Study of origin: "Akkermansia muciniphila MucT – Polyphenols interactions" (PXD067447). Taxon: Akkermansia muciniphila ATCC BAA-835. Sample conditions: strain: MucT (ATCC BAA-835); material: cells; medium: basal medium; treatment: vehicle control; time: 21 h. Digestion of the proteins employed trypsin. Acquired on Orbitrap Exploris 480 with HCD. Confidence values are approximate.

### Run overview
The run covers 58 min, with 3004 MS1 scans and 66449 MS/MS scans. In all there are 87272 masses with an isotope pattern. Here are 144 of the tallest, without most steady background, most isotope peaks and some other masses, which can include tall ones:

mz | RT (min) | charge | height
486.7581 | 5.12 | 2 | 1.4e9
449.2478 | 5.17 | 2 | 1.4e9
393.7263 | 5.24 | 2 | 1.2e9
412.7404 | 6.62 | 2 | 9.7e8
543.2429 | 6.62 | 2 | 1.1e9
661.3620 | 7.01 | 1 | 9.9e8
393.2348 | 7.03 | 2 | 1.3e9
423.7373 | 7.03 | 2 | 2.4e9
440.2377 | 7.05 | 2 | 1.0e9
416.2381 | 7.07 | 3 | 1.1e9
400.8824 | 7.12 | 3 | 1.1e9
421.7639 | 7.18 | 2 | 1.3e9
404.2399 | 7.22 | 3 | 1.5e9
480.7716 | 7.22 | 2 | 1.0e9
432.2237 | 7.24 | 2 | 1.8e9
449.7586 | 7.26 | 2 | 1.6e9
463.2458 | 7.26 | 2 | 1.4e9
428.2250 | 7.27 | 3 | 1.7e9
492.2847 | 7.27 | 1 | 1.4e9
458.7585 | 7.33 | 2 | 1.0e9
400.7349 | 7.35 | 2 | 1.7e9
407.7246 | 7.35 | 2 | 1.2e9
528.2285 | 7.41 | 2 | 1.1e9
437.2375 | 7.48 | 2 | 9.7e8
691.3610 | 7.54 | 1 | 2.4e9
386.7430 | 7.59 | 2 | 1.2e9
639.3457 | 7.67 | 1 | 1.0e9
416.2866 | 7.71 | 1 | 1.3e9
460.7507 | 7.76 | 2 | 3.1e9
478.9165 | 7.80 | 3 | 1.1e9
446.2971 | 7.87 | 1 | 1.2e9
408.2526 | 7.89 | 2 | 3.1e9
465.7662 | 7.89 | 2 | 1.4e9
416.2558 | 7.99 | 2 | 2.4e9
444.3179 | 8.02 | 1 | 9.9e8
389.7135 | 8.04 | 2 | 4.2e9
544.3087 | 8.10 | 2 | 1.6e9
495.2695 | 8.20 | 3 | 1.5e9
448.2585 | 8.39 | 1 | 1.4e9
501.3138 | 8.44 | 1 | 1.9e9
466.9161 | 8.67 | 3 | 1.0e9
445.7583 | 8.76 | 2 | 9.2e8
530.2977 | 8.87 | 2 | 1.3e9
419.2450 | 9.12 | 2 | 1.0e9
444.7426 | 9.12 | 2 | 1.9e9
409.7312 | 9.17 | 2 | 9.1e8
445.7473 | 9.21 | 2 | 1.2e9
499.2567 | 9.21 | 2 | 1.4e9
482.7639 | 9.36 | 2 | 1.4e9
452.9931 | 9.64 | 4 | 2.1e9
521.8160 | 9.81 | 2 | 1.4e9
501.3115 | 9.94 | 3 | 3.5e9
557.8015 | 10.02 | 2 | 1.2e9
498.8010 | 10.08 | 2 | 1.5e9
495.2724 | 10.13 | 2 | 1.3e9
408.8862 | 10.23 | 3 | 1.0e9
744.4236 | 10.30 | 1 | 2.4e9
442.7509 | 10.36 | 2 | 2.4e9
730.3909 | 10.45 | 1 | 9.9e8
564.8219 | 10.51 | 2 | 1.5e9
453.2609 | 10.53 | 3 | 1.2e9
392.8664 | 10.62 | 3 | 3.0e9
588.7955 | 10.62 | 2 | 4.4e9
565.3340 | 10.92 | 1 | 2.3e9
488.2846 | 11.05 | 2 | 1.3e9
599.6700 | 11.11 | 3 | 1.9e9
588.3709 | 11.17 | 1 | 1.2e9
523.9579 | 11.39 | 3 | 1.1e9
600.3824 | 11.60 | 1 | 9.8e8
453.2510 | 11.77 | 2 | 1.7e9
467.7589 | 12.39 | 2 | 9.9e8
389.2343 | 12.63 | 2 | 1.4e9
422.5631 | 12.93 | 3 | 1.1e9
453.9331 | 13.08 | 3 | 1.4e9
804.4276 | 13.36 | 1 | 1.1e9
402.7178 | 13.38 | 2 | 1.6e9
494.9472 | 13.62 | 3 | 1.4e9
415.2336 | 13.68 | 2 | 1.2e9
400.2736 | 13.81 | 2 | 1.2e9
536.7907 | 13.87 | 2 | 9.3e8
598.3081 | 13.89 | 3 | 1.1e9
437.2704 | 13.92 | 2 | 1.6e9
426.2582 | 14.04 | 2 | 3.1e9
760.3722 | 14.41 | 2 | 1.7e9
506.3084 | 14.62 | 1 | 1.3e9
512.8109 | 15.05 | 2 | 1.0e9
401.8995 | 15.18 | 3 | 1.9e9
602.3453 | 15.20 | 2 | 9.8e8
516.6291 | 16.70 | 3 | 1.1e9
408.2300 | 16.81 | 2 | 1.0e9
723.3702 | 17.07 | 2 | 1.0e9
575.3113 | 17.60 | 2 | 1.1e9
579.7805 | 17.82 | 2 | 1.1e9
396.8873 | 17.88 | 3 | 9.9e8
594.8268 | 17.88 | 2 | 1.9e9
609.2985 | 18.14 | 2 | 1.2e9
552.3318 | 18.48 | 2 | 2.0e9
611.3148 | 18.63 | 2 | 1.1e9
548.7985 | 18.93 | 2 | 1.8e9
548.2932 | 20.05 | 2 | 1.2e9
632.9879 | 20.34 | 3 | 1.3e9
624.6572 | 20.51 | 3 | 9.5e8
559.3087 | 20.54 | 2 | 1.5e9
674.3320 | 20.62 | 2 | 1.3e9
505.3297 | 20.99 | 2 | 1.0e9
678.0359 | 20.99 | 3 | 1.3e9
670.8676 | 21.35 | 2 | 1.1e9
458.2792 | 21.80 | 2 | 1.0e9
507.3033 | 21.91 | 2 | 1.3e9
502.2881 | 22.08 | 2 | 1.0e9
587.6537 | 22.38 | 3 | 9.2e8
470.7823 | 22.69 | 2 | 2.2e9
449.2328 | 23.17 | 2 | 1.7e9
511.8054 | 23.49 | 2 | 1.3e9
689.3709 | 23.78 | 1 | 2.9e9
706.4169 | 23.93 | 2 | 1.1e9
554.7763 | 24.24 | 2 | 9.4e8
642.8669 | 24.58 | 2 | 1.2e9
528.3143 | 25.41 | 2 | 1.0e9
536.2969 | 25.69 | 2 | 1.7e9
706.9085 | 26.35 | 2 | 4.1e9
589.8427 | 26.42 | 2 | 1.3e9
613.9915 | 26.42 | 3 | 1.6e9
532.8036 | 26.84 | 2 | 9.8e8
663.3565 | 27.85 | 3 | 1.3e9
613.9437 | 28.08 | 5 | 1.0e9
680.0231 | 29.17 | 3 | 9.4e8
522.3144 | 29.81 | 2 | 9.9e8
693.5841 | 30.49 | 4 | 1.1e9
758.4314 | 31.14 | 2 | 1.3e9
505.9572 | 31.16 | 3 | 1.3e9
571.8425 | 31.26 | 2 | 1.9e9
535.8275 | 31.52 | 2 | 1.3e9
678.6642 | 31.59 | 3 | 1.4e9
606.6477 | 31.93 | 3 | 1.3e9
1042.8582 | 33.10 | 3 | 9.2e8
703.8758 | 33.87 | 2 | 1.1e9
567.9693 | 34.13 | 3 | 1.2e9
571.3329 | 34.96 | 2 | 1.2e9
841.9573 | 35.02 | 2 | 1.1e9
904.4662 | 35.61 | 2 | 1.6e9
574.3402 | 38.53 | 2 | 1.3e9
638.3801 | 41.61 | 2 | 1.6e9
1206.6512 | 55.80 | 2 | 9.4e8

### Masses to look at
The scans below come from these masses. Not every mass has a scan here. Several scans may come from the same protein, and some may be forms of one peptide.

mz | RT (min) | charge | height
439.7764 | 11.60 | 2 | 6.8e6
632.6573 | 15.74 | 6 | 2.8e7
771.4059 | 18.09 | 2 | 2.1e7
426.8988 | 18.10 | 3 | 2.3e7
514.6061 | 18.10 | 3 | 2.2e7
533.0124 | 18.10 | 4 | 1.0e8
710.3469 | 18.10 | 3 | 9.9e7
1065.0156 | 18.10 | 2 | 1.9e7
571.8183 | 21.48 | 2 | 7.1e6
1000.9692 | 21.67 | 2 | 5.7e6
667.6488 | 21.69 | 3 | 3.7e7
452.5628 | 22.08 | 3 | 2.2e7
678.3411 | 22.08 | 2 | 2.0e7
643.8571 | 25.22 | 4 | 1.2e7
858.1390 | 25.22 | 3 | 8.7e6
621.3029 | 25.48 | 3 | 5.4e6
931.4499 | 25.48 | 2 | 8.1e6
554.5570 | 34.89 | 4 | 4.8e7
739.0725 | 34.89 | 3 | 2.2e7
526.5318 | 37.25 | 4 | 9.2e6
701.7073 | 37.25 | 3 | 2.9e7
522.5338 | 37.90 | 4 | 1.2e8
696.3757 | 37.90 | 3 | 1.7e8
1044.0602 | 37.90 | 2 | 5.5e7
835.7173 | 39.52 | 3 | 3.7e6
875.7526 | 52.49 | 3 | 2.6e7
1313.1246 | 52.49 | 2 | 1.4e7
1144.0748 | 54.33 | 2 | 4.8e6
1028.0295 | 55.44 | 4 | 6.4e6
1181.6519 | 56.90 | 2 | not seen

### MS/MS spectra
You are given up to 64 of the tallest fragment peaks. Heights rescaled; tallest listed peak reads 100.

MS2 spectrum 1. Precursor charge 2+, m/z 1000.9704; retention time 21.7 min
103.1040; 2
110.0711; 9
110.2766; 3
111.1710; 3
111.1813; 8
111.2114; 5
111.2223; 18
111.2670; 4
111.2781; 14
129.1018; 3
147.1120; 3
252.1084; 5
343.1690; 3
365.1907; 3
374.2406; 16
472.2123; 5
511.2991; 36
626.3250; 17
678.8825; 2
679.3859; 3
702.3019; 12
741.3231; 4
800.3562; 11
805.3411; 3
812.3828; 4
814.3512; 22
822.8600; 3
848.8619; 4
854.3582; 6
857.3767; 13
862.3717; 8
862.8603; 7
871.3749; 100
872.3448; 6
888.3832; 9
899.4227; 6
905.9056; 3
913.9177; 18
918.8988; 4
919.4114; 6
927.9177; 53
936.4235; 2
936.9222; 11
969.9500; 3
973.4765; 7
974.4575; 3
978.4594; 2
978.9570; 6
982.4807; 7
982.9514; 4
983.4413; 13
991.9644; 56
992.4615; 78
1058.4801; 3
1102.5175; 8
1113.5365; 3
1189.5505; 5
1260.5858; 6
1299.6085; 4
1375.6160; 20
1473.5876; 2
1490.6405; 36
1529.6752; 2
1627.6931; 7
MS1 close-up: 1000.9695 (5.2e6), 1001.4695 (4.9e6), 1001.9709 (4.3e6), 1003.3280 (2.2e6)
Peak labels: 147.1120 = y1, 374.2406 = y3, 511.2991 = y4, 626.3250 = y5, 812.3828 = y7, 899.4227 = y8, 1113.5365 = y10, 343.1690 = b3, 472.2123 = b4, 702.3019 = b6, 888.3832 = b7, 1102.5175 = b9, 1189.5505 = b10, 1260.5858 = b11, 1375.6160 = b12, 1490.6405 = b13, 1627.6931 = b14, 814.3512 = b14++, 871.3749 = b15++, 927.9177 = b16++, 129.1018 = y1-H2O, 913.9177 = y16-H2O++, 983.4413 = b8-H2O, 1473.5876 = b13-NH3, 805.3411 = b14-H2O++, 862.3717 = b15-H2O++, 862.8603 = b15-NH3++, 918.8988 = b16-H2O++, 919.4114 = b16-NH3++, 991.9644 = p-H2O++, 992.4615 = p-NH3++, 252.1084 = int(HN), 365.1907 = int(HNI), 110.0711 = Imm-H
Best candidate: RGEETEWITSADDHNIK (confidence 99%)

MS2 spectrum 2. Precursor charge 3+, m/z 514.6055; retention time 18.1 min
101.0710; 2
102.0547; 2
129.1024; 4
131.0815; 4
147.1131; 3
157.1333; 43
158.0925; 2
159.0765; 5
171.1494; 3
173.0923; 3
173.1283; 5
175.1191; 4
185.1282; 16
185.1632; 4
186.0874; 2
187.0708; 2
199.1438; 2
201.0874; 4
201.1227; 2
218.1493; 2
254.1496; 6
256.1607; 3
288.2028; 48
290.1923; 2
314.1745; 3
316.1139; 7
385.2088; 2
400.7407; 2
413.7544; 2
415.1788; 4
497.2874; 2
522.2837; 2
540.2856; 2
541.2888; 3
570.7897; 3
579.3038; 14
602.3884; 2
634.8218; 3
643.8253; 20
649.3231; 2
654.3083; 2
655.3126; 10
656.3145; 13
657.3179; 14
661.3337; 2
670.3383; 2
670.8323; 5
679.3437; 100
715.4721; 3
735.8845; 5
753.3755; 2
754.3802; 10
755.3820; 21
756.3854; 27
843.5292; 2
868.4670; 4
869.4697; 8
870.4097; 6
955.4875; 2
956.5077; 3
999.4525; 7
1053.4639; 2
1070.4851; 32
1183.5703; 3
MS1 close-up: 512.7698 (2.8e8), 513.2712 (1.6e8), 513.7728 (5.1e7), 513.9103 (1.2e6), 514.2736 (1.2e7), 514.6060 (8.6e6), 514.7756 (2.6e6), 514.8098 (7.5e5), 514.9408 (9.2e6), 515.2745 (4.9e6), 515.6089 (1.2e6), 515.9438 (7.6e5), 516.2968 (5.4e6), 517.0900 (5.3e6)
Peak labels: 175.1191 = y1, 288.2028 = y2, 400.7407 = y6++, 522.2837 = y8++, 579.3038 = y9++, 643.8253 = y10++, 679.3437 = y11++, 735.8845 = y12++, 185.1282 = b2, 385.2088 = b4, 158.0925 = y1-NH3, 314.1745 = y5-NH3++, 570.7897 = y9-NH3++, 634.8218 = y10-H2O++, 670.3383 = y11-H2O++, 670.8323 = y11-NH3++, 157.1333 = a2, 173.0923 = int(AE-CO), 201.0874 = int(AE), 101.0710 = Imm-Q, 102.0547 = Imm-E
Best candidate: ALAENNERLQDLR (confidence 99%)

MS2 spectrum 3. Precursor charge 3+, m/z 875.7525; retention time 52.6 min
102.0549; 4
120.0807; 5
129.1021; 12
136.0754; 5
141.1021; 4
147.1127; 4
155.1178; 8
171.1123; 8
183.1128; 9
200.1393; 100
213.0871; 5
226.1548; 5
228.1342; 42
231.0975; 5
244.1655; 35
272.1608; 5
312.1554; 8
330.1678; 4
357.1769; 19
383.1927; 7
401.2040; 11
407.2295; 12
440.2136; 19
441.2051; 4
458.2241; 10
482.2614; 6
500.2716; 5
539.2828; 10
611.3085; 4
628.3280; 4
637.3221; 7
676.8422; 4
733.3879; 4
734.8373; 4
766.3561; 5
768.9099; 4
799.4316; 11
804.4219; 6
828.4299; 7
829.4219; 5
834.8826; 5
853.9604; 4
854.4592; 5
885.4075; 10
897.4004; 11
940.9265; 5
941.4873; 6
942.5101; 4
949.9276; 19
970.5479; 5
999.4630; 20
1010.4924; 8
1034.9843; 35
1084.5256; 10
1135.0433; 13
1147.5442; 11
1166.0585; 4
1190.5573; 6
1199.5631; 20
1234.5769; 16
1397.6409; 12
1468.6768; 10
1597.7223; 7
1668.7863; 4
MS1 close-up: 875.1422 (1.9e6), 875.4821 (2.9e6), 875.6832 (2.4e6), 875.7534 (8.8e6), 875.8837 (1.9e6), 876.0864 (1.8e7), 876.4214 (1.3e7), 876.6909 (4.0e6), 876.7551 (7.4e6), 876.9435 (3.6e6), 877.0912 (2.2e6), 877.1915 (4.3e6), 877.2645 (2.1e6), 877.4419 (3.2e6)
Peak labels: 147.1127 = y1, 244.1655 = y2, 407.2295 = y3, 637.3221 = y5, 766.3561 = y6, 897.4004 = y7, 1010.4924 = y8, 1147.5442 = y9, 1234.5769 = y10, 1397.6409 = y11, 1468.6768 = y12, 734.8373 = y12++, 1597.7223 = y13, 834.8826 = y14++, 885.4075 = y15++, 949.9276 = y16++, 999.4630 = y17++, 1034.9843 = y18++, 1135.0433 = y20++, 1199.5631 = y21++, 228.1342 = b2, 357.1769 = b3, 458.2241 = b4, 628.3280 = b6, 129.1021 = y1-H2O, 226.1548 = y2-H2O, 940.9265 = y16-H2O++, 1190.5573 = y21-H2O++, 440.2136 = b4-H2O, 539.2828 = b5-H2O, 611.3085 = b6-NH3, 200.1393 = a2, 171.1123 = int(VA), 213.0871 = int(ET-H2O), 231.0975 = int(ET), 272.1608 = int(TVA), 312.1554 = int(ETV-H2O), 330.1678 = int(ETV), 401.2040 = int(ETVA), 102.0549 = Imm-E, 136.0754 = Imm-Y
Best candidate: NIETVAVETAEAYSHIMETEYPK (confidence 99%)

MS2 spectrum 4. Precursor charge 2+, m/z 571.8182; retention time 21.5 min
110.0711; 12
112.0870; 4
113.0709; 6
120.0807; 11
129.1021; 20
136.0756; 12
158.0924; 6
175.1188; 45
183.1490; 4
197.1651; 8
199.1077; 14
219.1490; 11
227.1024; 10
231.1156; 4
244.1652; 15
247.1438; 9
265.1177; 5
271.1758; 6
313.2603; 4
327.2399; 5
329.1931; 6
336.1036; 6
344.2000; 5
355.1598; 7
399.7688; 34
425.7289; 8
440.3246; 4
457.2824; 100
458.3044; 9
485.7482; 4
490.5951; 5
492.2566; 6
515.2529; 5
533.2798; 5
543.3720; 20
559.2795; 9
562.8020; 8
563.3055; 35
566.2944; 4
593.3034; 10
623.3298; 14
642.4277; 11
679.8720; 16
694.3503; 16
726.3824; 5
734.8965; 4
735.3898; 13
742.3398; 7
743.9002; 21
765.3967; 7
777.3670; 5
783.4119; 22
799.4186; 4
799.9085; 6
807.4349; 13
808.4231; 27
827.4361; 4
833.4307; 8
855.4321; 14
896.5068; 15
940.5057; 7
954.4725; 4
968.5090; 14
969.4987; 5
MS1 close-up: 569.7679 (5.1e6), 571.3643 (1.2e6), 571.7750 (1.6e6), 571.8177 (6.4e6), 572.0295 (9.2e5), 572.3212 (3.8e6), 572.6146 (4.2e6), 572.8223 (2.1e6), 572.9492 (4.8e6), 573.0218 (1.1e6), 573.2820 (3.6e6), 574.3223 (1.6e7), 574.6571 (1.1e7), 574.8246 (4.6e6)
Peak labels: 175.1188 = y1, 458.3044 = y4, 642.4277 = y6, 399.7688 = y7++, 457.2824 = y8++, 742.3398 = b7, 855.4321 = b8, 968.5090 = b9, 158.0924 = y1-NH3, 271.1758 = y2-NH3, 827.4361 = a8, 563.3055 = p-NH3++, 112.0870 = Imm-R-NH3
Best candidate: NDDRALGILR (confidence 99%)

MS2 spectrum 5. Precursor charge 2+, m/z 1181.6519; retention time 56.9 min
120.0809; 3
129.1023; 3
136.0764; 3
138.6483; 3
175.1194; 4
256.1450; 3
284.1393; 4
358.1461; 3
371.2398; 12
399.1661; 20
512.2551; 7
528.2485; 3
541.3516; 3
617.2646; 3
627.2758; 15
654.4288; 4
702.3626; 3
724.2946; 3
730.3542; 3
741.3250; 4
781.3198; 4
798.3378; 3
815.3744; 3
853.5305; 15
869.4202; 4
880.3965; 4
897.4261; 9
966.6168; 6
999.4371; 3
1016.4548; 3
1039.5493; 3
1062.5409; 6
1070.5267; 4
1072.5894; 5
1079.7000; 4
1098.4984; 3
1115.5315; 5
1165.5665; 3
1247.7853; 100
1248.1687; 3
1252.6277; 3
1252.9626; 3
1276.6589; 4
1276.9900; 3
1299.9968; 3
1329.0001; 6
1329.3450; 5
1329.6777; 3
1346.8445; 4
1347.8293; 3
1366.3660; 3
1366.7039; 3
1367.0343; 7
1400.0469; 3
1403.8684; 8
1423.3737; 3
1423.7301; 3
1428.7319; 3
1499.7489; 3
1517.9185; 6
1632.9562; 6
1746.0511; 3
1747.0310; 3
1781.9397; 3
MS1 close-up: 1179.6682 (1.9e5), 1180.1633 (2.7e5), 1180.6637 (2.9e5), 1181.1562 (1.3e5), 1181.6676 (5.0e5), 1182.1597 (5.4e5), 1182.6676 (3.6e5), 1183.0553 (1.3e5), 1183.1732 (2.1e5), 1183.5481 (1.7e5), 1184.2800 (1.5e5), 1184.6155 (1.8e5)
Peak labels: 175.1194 = y1, 371.2398 = y3, 541.3516 = y5, 654.4288 = y6, 853.5305 = y9, 966.6168 = y10, 1079.7000 = y11, 1247.7853 = y13, 1346.8445 = y14, 1403.8684 = y15, 1517.9185 = y16, 1632.9562 = y17, 1746.0511 = y18, 1072.5894 = y21++, 617.2646 = b5, 730.3542 = b6, 1016.4548 = b9, 1115.5315 = b10, 999.4371 = b9-NH3, 1098.4984 = b10-NH3, 702.3626 = a6, 256.1450 = int(PW-CO), 284.1393 = int(PW), 399.1661 = int(PWD), 512.2551 = int(PWDL), 627.2758 = int(PWDLD), 741.3250 = int(PWDLDN), 120.0809 = Imm-F
Best candidate: FAPWDLDNGVPALIGAALGLPVR (confidence 99%)

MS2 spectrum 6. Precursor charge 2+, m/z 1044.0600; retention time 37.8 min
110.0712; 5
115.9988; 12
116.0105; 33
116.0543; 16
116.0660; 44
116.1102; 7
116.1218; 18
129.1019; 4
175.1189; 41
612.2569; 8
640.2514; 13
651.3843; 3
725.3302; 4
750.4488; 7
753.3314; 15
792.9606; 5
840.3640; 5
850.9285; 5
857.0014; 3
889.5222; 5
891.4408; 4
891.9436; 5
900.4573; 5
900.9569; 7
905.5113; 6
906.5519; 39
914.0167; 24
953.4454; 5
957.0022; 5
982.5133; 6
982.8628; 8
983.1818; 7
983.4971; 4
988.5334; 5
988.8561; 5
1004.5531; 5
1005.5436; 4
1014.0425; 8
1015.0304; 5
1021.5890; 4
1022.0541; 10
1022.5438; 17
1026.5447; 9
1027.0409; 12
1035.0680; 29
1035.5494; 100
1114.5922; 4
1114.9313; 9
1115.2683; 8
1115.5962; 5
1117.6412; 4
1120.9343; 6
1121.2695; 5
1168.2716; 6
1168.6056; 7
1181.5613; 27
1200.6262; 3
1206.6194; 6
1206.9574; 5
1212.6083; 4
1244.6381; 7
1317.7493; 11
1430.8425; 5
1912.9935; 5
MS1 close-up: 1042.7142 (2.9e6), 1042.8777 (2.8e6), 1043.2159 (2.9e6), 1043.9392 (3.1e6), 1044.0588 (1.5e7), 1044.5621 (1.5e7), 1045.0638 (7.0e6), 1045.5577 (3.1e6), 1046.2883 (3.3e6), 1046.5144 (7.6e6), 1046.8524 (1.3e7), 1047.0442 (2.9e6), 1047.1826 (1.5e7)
Peak labels: 175.1189 = y1, 651.3843 = y5, 750.4488 = y6, 906.5519 = y7, 1021.5890 = y8, 792.9606 = y13++, 857.0014 = y14++, 914.0167 = y15++, 640.2514 = b5, 753.3314 = b6, 840.3640 = b7, 953.4454 = b8, 1181.5613 = b10, 850.9285 = b14++, 900.4573 = b15++, 1912.9935 = b16, 957.0022 = b16++, 889.5222 = y7-NH3, 1004.5531 = y8-NH3, 1117.6412 = y9-NH3, 1317.7493 = y11-NH3, 1430.8425 = y12-NH3, 905.5113 = y15-NH3++, 891.4408 = b15-H2O++, 891.9436 = b15-NH3++, 612.2569 = a5, 1035.5494 = p-NH3++, 110.0712 = Imm-H, 900.9569 = b15++ iso1
Best candidate: MENQHLSLLDRVYTVLR (confidence 99%)

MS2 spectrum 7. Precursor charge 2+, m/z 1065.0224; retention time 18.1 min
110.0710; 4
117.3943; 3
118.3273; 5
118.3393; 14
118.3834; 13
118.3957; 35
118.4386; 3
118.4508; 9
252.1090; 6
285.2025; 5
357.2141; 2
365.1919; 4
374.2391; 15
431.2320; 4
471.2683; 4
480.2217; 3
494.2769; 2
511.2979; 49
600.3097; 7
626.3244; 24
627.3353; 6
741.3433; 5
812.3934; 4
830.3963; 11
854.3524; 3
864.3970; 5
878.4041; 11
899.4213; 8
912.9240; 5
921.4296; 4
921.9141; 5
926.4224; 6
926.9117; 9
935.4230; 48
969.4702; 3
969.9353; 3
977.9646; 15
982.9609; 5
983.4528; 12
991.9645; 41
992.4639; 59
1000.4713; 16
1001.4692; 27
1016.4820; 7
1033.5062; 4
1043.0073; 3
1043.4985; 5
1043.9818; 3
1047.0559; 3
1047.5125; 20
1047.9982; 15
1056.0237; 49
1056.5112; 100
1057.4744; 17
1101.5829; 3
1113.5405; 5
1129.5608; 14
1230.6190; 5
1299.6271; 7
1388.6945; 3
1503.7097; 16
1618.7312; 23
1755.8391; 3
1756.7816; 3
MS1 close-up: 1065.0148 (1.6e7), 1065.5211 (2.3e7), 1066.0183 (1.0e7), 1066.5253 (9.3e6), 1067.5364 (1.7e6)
Relative to scan 1, this peptide measures about 128.10 Da heavier. The peaks in common include that scan's y3, y4, y5, y7, y8 and y10. Moved by the same mass: scan 1's b3 to 471.2683 (b4 here), b4 to 600.3097 (b5 here), b6 to 830.3963 (b7 here), b7 to 1016.4820 (b8 here), b9 to 1230.6190 (b10 here).
Peak labels: 374.2391 = y3, 511.2979 = y4, 626.3244 = y5, 741.3433 = y6, 812.3934 = y7, 899.4213 = y8, 1000.4713 = y9, 1113.5405 = y10, 1299.6271 = y11, 285.2025 = b2, 471.2683 = b4, 600.3097 = b5, 830.3963 = b7, 1016.4820 = b8, 1129.5608 = b9, 1230.6190 = b10, 1388.6945 = b12, 1503.7097 = b13, 1618.7312 = b14, 878.4041 = b15++, 935.4230 = b16++, 991.9645 = b17++, 357.2141 = y3-NH3, 494.2769 = y4-NH3, 983.4528 = y9-NH3, 992.4639 = y17-NH3++, 926.4224 = b16-H2O++, 926.9117 = b16-NH3++, 982.9609 = b17-H2O++, 1056.0237 = p-H2O++, 1056.5112 = p-NH3++, 252.1090 = int(HN), 365.1919 = int(HNI), 480.2217 = int(DHNI), 110.0710 = Imm-H
Best candidate: KRGEETEWITSADDHNIK (confidence 99%)

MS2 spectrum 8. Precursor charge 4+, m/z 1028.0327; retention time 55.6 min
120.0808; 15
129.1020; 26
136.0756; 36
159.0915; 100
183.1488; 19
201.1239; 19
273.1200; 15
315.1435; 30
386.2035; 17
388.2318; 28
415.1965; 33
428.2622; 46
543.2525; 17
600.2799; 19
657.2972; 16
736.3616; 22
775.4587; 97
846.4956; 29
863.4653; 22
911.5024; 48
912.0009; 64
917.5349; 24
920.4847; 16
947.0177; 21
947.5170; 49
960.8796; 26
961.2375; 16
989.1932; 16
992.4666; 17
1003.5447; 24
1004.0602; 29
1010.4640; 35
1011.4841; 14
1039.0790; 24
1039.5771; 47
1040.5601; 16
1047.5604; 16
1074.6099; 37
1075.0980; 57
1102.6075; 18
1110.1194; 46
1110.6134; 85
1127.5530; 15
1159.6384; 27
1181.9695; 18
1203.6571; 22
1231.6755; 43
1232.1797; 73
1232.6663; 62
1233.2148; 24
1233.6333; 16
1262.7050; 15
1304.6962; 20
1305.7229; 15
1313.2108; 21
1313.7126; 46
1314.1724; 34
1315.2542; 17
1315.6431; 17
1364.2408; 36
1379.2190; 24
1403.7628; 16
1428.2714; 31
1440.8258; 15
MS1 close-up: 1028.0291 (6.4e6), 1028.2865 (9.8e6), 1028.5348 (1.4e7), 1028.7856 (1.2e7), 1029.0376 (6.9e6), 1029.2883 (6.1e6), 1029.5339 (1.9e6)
Peak labels: 428.2622 = y4, 775.4587 = y7, 388.2318 = y7++, 846.4956 = y8, 917.5349 = y9, 1102.6075 = y11, 1304.6962 = y13, 1403.7628 = y14, 911.5024 = y18++, 947.0177 = y19++, 1039.0790 = y21++, 1074.6099 = y22++, 1110.1194 = y23++, 1159.6384 = y24++, 1231.6755 = y26++, 1313.2108 = y27++, 415.1965 = b3, 543.2525 = b4, 600.2799 = b5, 657.2972 = b6, 1127.5530 = b10, 201.1239 = a2, 315.1435 = int(WQ), 136.0756 = Imm-Y, 159.0915 = Imm-W, 912.0009 = y18++ iso1, 1039.5771 = y21++ iso1, 1110.6134 = y23++ iso1, 1232.1797 = y26++ iso1, 1313.7126 = y27++ iso1
Best candidate: DLWQGGLDELQQTYGSVAAAIAPHALVCVNAAAPLHPGVR (confidence 99%)

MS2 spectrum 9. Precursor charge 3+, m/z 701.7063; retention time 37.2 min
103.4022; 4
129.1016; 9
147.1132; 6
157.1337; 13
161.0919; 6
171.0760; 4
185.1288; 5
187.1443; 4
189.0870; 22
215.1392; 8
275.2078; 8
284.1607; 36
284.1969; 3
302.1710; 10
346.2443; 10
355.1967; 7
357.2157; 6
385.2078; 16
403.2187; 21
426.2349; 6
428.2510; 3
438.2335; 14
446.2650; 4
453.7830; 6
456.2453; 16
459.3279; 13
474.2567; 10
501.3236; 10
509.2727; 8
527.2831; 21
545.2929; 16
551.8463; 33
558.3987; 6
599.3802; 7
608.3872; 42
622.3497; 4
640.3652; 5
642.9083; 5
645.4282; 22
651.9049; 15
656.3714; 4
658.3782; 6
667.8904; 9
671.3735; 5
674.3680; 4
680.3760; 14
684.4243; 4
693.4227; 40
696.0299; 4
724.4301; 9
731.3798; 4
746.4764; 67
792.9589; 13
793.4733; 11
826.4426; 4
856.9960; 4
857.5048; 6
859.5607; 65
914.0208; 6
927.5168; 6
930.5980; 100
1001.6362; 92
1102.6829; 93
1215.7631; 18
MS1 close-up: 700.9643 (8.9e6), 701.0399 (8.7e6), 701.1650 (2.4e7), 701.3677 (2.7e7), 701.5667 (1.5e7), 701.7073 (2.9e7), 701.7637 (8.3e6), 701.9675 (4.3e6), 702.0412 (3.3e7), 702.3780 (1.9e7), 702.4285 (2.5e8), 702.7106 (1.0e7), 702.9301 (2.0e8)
Against scan 6, this peptide measures about 15.99 Da heavier. The peaks in common include scan 6's y13++, y14++ and y15++.
Peak labels: 453.7830 = y7++, 667.8904 = y11++, 724.4301 = y12++, 792.9589 = y13++, 856.9960 = y14++, 914.0208 = y15++, 680.3760 = p-CH4SO+++, 696.0299 = p-NH3+++, 857.5048 = y14++ iso1
Best candidate: M(+15.99)ENQHLSLLDRVYTVLR (confidence 90%)
Probable second peptide in the scan: TSLTAAITSVLAKK, charge 2, m/z 702.43; its peaks: 147.1132 = y1, 189.0870 = b2, 275.2078 = y2, 302.1710 = b3, 346.2443 = y3, 403.2187 = b4, 459.3279 = y4, 474.2567 = b5, 545.2929 = b6, 558.3987 = y5, 645.4282 = y6, 658.3782 = b7, 746.4764 = y7, 859.5607 = y8, 930.5980 = y9, 1001.6362 = y10, 1102.6829 = y11, 1215.7631 = y12

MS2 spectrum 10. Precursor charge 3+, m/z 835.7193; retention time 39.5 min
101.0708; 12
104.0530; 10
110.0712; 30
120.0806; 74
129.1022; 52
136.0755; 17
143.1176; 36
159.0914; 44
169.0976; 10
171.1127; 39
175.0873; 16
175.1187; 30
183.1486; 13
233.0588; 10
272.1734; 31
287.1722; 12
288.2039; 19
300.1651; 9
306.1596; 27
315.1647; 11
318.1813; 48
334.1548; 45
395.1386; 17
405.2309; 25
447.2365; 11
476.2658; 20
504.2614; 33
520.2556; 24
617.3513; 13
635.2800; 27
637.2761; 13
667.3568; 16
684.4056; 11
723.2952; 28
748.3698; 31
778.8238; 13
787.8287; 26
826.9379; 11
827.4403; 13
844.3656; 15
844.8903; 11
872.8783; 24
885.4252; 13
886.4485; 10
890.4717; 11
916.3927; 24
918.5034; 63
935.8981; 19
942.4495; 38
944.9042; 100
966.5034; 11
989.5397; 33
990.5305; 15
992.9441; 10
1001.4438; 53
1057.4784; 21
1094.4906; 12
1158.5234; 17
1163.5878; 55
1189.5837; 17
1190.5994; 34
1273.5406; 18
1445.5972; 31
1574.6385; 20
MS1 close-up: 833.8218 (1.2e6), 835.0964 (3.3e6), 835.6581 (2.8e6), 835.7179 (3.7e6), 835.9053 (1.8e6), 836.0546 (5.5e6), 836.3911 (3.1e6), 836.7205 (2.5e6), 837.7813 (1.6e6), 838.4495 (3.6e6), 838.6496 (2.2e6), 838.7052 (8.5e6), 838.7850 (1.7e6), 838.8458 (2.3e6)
Peak labels: 175.1187 = y1, 405.2309 = y3, 520.2556 = y4, 635.2800 = y5, 748.3698 = y6, 885.4252 = y7, 942.4495 = y8, 1057.4784 = y9, 1158.5234 = y10, 1273.5406 = y11, 637.2761 = y11++, 1445.5972 = y13, 723.2952 = y13++, 1574.6385 = y14, 787.8287 = y14++, 844.3656 = y15++, 872.8783 = y16++, 916.3927 = y17++, 944.9042 = y18++, 1001.4438 = y19++, 1094.4906 = y20++, 171.1127 = b2, 318.1813 = b3, 504.2614 = b4, 617.3513 = b5, 778.8238 = y14-H2O++, 935.8981 = y18-H2O++, 992.9441 = y19-NH3++, 143.1176 = a2, 476.2658 = a4, 306.1596 = int(FW-CO), 315.1647 = int(LGSG), 334.1548 = int(FW), 447.2365 = int(FWL), 104.0530 = Imm-M, 110.0712 = Imm-H, 120.0806 = Imm-F, 159.0914 = Imm-W
Best candidate: AVFWLGSGIEGDDTDGHIDDMVR (confidence 99%)

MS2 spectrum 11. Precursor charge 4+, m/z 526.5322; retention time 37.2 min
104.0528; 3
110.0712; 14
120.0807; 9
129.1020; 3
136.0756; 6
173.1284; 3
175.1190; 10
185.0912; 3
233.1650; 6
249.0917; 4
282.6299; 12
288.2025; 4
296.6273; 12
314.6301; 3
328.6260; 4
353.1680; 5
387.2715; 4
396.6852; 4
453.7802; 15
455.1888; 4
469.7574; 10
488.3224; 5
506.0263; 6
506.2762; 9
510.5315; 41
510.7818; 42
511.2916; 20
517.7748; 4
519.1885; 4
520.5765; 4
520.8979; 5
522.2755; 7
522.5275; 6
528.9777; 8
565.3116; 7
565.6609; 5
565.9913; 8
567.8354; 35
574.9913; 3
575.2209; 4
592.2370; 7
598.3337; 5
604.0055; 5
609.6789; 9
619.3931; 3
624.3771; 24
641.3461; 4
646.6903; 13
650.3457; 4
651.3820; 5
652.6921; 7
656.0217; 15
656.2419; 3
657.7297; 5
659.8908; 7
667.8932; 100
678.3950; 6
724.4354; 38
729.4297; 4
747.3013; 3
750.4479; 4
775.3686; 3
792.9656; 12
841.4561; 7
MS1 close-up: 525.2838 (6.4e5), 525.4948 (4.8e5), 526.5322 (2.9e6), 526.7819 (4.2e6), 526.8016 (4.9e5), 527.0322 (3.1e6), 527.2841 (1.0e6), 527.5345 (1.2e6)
Same neutral mass as scan 9, at another charge and at about the same time. The peaks in common include scan 9's y7++, y11++, y12++ and y13++.
Peak labels: 175.1190 = y1, 288.2025 = y2, 387.2715 = y3, 488.3224 = y4, 651.3820 = y5, 750.4479 = y6, 453.7802 = y7++, 511.2916 = y8++, 567.8354 = y9++, 624.3771 = y10++, 667.8932 = y11++, 724.4354 = y12++, 792.9656 = y13++, 528.9777 = y13+++, 609.6789 = y15+++, 652.6921 = y16+++, 519.1885 = b4, 656.2419 = b5, 328.6260 = b5++, 455.1888 = b4-CH4SO, 249.0917 = a2, 510.5315 = p-CH4SO++++, 522.2755 = p-NH3++++, 104.0528 = Imm-M, 110.0712 = Imm-H, 136.0756 = Imm-Y, 510.7818 = p-CH4SO++++ iso1, 522.5275 = p-NH3++++ iso1
Best candidate: M(+15.99)ENQHLSLLDRVYTVLR (confidence 99%)

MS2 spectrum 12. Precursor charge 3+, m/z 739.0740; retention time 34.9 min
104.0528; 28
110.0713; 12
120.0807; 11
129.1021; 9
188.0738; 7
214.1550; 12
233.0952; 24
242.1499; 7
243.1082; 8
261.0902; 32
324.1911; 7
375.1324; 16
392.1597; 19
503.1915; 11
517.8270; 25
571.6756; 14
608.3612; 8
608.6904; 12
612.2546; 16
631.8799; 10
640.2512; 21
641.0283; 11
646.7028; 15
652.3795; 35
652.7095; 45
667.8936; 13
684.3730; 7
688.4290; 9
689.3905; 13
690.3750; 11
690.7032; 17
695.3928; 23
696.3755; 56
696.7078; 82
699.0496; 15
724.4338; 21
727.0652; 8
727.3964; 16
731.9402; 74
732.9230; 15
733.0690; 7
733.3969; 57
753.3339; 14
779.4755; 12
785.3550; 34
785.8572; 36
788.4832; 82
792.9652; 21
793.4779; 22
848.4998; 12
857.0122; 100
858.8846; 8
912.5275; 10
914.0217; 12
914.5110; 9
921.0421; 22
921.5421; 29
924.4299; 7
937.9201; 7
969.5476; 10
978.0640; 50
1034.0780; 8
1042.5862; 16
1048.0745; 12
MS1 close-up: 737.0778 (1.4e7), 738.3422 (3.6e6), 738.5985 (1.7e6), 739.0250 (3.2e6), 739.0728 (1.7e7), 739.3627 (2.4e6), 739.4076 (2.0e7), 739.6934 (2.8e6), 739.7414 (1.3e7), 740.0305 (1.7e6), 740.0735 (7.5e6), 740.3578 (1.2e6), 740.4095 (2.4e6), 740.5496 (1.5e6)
Compared with scan 6, this peptide measures about 128.09 Da heavier. Shared peaks include that scan's b5 and b6. Shifted by that mass, divided by the ion's charge: that scan's y5 to 779.4755 (y6 here), y13++ to 857.0122 (y14++ here), y14++ to 921.0421 (y15++ here), y15++ to 978.0640 (y16++ here).
Peak labels: 779.4755 = y6, 517.8270 = y8++, 631.8799 = y10++, 688.4290 = y11++, 731.9402 = y12++, 788.4832 = y13++, 857.0122 = y14++, 921.0421 = y15++, 978.0640 = y16++, 652.3795 = y16+++, 1042.5862 = y17++, 695.3928 = y17+++, 261.0902 = b2, 375.1324 = b3, 503.1915 = b4, 640.2512 = b5, 753.3339 = b6, 129.1021 = y1-H2O, 848.4998 = y14-NH3++, 912.5275 = y15-NH3++, 969.5476 = y16-NH3++, 1034.0780 = y17-NH3++, 233.0952 = a2, 612.2546 = a5, 733.0690 = p-H2O+++, 733.3969 = p-NH3+++, 243.1082 = int(NQ), 104.0528 = Imm-M, 110.0713 = Imm-H, 652.7095 = y16+++ iso1, 921.5421 = y15++ iso1
Best candidate: MENQHLSLLDRVYTVLRK (confidence 99%)

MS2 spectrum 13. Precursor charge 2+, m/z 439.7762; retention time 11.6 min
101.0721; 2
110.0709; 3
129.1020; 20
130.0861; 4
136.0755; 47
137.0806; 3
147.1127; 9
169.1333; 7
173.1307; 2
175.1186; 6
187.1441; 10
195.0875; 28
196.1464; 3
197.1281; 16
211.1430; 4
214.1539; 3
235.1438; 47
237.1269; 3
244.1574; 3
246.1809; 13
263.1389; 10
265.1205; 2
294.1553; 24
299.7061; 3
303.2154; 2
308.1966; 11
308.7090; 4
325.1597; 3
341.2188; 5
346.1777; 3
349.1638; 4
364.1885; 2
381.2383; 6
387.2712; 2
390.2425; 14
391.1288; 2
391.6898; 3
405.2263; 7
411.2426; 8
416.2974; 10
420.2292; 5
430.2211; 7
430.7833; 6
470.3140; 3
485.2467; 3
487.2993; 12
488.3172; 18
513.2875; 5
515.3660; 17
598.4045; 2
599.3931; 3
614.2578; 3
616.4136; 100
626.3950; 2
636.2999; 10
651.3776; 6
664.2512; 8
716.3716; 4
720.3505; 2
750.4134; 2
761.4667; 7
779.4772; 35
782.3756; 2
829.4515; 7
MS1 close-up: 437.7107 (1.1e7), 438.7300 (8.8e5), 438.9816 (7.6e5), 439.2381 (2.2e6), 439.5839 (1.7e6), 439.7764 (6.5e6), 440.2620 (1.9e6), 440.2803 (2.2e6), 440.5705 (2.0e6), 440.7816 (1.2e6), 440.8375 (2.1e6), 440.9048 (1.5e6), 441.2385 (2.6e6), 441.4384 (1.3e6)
Peak labels: 147.1127 = y1, 303.2154 = y2, 416.2974 = y3, 515.3660 = y4, 616.4136 = y5, 308.7090 = y5++, 779.4772 = y6, 390.2425 = y6++, 263.1389 = b2, 364.1885 = b3, 129.1020 = y1-H2O, 130.0861 = y1-NH3, 598.4045 = y5-H2O, 599.3931 = y5-NH3, 299.7061 = y5-H2O++, 761.4667 = y6-H2O, 381.2383 = y6-H2O++, 346.1777 = b3-H2O, 235.1438 = a2, 265.1205 = int(YT), 136.0755 = Imm-Y, 137.0806 = Imm-Y iso1
Best candidate: VYTVLRK (confidence 99%)

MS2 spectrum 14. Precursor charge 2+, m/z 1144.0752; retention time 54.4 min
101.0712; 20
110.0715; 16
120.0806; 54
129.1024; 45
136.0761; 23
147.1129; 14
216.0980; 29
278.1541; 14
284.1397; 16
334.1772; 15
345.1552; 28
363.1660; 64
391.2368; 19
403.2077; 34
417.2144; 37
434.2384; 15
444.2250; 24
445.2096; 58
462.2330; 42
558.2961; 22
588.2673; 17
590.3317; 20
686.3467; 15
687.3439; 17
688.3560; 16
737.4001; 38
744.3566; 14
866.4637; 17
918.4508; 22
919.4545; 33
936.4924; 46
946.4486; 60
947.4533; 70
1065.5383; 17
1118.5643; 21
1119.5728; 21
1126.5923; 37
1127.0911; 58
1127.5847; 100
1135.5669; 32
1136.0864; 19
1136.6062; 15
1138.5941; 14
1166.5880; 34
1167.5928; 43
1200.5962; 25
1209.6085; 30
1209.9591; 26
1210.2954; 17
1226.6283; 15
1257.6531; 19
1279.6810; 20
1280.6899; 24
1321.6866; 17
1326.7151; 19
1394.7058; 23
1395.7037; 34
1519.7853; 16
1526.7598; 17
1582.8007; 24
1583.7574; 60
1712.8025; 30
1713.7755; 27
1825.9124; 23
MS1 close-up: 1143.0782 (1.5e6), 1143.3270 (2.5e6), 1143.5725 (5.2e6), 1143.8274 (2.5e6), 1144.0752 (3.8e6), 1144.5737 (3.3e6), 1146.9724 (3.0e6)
Peak labels: 147.1129 = y1, 278.1541 = y2, 391.2368 = y3, 590.3317 = y5, 737.4001 = y6, 936.4924 = y8, 1065.5383 = y9, 1166.5880 = y10, 1279.6810 = y11, 1394.7058 = y12, 216.0980 = b2, 363.1660 = b3, 462.2330 = b4, 129.1024 = y1-H2O, 345.1552 = b3-H2O, 444.2250 = b4-H2O, 445.2096 = b4-NH3, 558.2961 = b5-NH3, 686.3467 = b6-H2O, 744.3566 = b7-NH3, 101.0712 = a1, 434.2384 = a4, 334.1772 = int(SFV), 120.0806 = Imm-F, 687.3439 = b6-H2O iso1, 1167.5928 = y10 iso1, 1280.6899 = y11 iso1, 1395.7037 = y12 iso1
Best candidate: QSFVLEGMDLTEAQFAQLMK with an M+1 precursor (confidence 90%)

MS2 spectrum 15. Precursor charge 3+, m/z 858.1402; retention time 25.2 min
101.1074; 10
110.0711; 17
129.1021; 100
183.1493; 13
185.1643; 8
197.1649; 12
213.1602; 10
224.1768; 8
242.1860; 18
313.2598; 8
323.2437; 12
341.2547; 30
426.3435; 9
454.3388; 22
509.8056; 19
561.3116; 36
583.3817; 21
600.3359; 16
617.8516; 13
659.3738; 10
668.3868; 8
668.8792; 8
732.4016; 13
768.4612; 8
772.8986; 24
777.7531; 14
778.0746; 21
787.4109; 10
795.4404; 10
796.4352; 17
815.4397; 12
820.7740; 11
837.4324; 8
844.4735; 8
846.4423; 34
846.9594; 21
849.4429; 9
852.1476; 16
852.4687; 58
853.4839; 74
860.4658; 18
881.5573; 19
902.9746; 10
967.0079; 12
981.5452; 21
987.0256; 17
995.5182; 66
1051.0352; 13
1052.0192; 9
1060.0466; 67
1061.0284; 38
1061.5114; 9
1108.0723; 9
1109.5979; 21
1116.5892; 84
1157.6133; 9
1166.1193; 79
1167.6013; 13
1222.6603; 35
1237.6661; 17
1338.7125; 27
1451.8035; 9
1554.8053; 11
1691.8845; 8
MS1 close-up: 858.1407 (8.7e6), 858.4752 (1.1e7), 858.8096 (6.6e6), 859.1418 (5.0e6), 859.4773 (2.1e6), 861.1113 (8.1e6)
Peak labels: 600.3359 = y6, 853.4839 = y8, 981.5452 = y9, 1109.5979 = y10, 1237.6661 = y11, 1338.7125 = y12, 1451.8035 = y13, 1554.8053 = y14, 1691.8845 = y15, 846.4423 = y15++, 902.9746 = y16++, 967.0079 = y18++, 995.5182 = y19++, 1060.0466 = y20++, 1116.5892 = y21++, 1166.1193 = y22++, 1222.6603 = y23++, 815.4397 = y23+++, 242.1860 = b2, 341.2547 = b3, 454.3388 = b4, 583.3817 = b5, 768.4612 = b8, 509.8056 = b10++, 561.3116 = b11++, 617.8516 = b12++, 732.4016 = b14++, 796.4352 = b15++, 860.4658 = b16++, 837.4324 = y15-H2O++, 1051.0352 = y20-H2O++, 1108.0723 = y21-NH3++, 1157.6133 = y22-NH3++, 224.1768 = b2-H2O, 323.2437 = b3-H2O, 659.3738 = b13-H2O++, 101.1074 = a1, 313.2598 = a3, 426.3435 = a4, 852.4687 = p-NH3+++, 185.1643 = int(LV-CO), 213.1602 = int(LV), 110.0711 = Imm-H
Best candidate: KLVLEGGAIHCITQQQPRPGKEGL (confidence 99%)

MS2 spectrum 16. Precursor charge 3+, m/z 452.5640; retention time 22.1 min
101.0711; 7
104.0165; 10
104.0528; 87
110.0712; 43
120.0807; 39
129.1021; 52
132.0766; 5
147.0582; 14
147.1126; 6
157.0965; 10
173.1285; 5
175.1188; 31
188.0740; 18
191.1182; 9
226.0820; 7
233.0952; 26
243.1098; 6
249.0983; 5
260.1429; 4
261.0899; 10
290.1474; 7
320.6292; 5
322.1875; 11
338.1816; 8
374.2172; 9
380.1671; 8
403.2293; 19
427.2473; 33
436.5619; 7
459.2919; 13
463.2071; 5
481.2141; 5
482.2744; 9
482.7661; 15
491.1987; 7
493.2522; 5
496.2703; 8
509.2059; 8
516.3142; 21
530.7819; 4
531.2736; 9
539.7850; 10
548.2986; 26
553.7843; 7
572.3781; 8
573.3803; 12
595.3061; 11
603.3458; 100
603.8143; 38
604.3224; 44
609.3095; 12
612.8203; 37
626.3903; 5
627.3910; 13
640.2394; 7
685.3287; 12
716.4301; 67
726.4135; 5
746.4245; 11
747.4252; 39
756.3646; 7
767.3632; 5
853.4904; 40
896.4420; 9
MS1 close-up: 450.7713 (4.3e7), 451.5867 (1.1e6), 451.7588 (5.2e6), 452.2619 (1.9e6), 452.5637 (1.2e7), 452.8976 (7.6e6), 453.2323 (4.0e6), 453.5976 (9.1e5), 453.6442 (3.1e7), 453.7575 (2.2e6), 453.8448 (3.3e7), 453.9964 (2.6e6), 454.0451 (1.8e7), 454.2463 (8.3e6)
Compared with scan 6, this peptide measures about 731.44 Da lighter. The peaks in common include that scan's y1. Shifted by that mass, divided by the ion's charge: scan 6's y8 to 290.1474 (y2 here), y13++ to 427.2473 (y7++ here), y15++ to 548.2986 (y9++ here).
Peak labels: 175.1188 = y1, 290.1474 = y2, 403.2293 = y3, 516.3142 = y4, 603.3458 = y5, 716.4301 = y6, 853.4904 = y7, 427.2473 = y7++, 548.2986 = y9++, 612.8203 = y10++, 261.0899 = b2, 320.6292 = b5++, 482.2744 = y8-H2O++, 482.7661 = y8-NH3++, 539.7850 = y9-NH3++, 603.8143 = y10-H2O++, 233.0952 = a2, 243.1098 = int(NQ), 338.1816 = int(HLS), 380.1671 = int(NQH), 493.2522 = int(NQHL), 101.0711 = Imm-Q, 104.0528 = Imm-M, 110.0712 = Imm-H
Best candidate: MENQHLSLLDR (confidence 99%)

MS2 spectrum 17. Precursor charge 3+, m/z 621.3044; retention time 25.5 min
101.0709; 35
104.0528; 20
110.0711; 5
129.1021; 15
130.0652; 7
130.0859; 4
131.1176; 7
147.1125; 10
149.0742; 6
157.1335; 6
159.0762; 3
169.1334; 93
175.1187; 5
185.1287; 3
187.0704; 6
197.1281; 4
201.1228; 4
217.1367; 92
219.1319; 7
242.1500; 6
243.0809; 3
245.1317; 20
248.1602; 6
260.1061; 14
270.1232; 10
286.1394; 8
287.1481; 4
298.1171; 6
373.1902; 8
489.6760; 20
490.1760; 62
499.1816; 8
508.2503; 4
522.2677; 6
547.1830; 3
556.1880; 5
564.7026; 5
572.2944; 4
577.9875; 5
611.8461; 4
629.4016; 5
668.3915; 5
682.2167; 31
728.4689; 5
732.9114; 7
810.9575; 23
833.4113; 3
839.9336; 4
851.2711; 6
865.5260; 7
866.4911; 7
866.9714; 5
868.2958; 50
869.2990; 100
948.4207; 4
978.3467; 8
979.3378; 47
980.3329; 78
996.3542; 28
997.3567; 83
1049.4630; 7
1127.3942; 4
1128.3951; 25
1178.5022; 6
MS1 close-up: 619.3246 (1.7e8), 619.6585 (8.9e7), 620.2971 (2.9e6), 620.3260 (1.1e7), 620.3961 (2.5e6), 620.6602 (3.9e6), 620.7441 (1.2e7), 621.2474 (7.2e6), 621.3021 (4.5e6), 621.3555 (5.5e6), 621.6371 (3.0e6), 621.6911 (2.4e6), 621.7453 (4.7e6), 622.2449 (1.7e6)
Peak labels: 175.1187 = y1, 572.2944 = y4, 948.4207 = y8, 1049.4630 = y9, 1178.5022 = y10, 187.0704 = b2, 286.1394 = b3, 159.0762 = a2, 110.0711 = Imm-H
Best candidate: DAVVSIVETDSSSPHYR (confidence 90%)

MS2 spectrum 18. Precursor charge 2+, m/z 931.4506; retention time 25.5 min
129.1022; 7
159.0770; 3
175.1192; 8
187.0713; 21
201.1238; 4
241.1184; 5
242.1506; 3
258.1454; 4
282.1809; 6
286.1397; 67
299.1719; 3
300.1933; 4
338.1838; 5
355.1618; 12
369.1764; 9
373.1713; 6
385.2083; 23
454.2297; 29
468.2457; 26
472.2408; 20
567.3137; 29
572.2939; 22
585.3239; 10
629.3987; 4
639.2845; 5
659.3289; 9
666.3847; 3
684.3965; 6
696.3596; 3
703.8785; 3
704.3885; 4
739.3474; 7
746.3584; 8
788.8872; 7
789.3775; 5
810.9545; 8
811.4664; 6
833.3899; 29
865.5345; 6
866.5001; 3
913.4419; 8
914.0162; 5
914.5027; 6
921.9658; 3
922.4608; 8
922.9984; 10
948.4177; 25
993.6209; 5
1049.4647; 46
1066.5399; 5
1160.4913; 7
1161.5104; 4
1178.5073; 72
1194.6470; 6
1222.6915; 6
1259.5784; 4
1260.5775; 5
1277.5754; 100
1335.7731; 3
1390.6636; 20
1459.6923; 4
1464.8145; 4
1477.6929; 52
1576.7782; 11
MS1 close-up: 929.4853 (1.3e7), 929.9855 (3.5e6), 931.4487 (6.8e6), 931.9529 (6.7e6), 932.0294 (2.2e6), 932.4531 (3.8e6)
The same neutral mass as scan 17, in a different charge state and at about the same time. Shared peaks include that scan's b2, b3, y1, y4, y8, y9 and y10.
Peak labels: 175.1192 = y1, 338.1838 = y2, 572.2939 = y4, 659.3289 = y5, 746.3584 = y6, 833.3899 = y7, 948.4177 = y8, 1049.4647 = y9, 1178.5073 = y10, 1277.5754 = y11, 1390.6636 = y12, 1477.6929 = y13, 739.3474 = y13++, 788.8872 = y14++, 187.0713 = b2, 286.1397 = b3, 385.2083 = b4, 472.2408 = b5, 585.3239 = b6, 684.3965 = b7, 1160.4913 = y10-H2O, 1459.6923 = y13-H2O, 454.2297 = b5-H2O, 567.3137 = b6-H2O, 666.3847 = b7-H2O, 159.0770 = a2, 258.1454 = a3, 201.1238 = int(SI), 282.1809 = int(VSI-H2O), 300.1933 = int(VSI)
Best candidate: DAVVSIVETDSSSPHYR (confidence 99%)

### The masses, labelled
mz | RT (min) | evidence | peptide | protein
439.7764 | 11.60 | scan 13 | VYTVLRK | YbjN domain-containing protein (B2UNN7)
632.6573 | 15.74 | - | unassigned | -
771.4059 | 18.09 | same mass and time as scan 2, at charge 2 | ALAENNERLQDLR | Agmatine deiminase (B2ULR8)
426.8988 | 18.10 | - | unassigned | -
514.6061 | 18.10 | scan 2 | ALAENNERLQDLR | Agmatine deiminase (B2ULR8)
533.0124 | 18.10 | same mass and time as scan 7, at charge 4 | KRGEETEWITSADDHNIK | YbjN domain-containing protein (B2UNN7)
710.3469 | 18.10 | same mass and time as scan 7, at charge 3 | KRGEETEWITSADDHNIK | YbjN domain-containing protein (B2UNN7)
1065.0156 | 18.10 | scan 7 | KRGEETEWITSADDHNIK | YbjN domain-containing protein (B2UNN7)
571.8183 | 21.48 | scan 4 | NDDRALGILR | Agmatine deiminase (B2ULR8)
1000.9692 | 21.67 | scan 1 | RGEETEWITSADDHNIK | YbjN domain-containing protein (B2UNN7)
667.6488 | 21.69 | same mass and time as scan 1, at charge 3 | RGEETEWITSADDHNIK | YbjN domain-containing protein (B2UNN7)
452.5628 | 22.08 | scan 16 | MENQHLSLLDR | YbjN domain-containing protein (B2UNN7)
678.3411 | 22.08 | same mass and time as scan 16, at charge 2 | MENQHLSLLDR | YbjN domain-containing protein (B2UNN7)
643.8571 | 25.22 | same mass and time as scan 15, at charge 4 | KLVLEGGAIHCITQQQPRPGKEGL | Agmatine deiminase (B2ULR8)
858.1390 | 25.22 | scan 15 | KLVLEGGAIHCITQQQPRPGKEGL | Agmatine deiminase (B2ULR8)
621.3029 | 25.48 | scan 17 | DAVVSIVETDSSSPHYR | Agmatine deiminase (B2ULR8)
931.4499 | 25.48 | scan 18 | DAVVSIVETDSSSPHYR | Agmatine deiminase (B2ULR8)
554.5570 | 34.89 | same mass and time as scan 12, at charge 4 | MENQHLSLLDRVYTVLRK | YbjN domain-containing protein (B2UNN7)
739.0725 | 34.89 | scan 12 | MENQHLSLLDRVYTVLRK | YbjN domain-containing protein (B2UNN7)
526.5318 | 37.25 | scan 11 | M(+15.99)ENQHLSLLDRVYTVLR | YbjN domain-containing protein (B2UNN7)
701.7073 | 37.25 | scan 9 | M(+15.99)ENQHLSLLDRVYTVLR | YbjN domain-containing protein (B2UNN7)
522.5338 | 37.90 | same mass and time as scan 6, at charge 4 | MENQHLSLLDRVYTVLR | YbjN domain-containing protein (B2UNN7)
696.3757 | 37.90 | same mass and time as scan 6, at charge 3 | MENQHLSLLDRVYTVLR | YbjN domain-containing protein (B2UNN7)
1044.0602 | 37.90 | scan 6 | MENQHLSLLDRVYTVLR | YbjN domain-containing protein (B2UNN7)
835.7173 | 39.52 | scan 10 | AVFWLGSGIEGDDTDGHIDDMVR | Agmatine deiminase (B2ULR8)
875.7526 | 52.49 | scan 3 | NIETVAVETAEAYSHIMETEYPK | YbjN domain-containing protein (B2UNN7)
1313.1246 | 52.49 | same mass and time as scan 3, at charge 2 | NIETVAVETAEAYSHIMETEYPK | YbjN domain-containing protein (B2UNN7)
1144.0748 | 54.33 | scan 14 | QSFVLEGMDLTEAQFAQLMK with an M+1 precursor | YbjN domain-containing protein (B2UNN7)
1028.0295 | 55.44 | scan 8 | DLWQGGLDELQQTYGSVAAAIAPHALVCVNAAAPLHPGVR | Agmatine deiminase (B2ULR8)
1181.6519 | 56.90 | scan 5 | FAPWDLDNGVPALIGAALGLPVR | Agmatine deiminase (B2ULR8)

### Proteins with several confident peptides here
- Scans 1, 3, 6, 7, 9, 11, 12, 13, 14 and 16: 8 peptides of YbjN domain-containing protein (Amuc_1940, B2UNN7). These scans cover residues 1-35 and 109-151 of its 151 residues.
- Scans 2, 4, 5, 8, 10, 15, 17 and 18: 7 peptides of Agmatine deiminase (Amuc_0117, B2ULR8). These scans cover residues 28-67, 122-144, 196-218, 223-252, 304-313 and 328-351 of its 351 residues.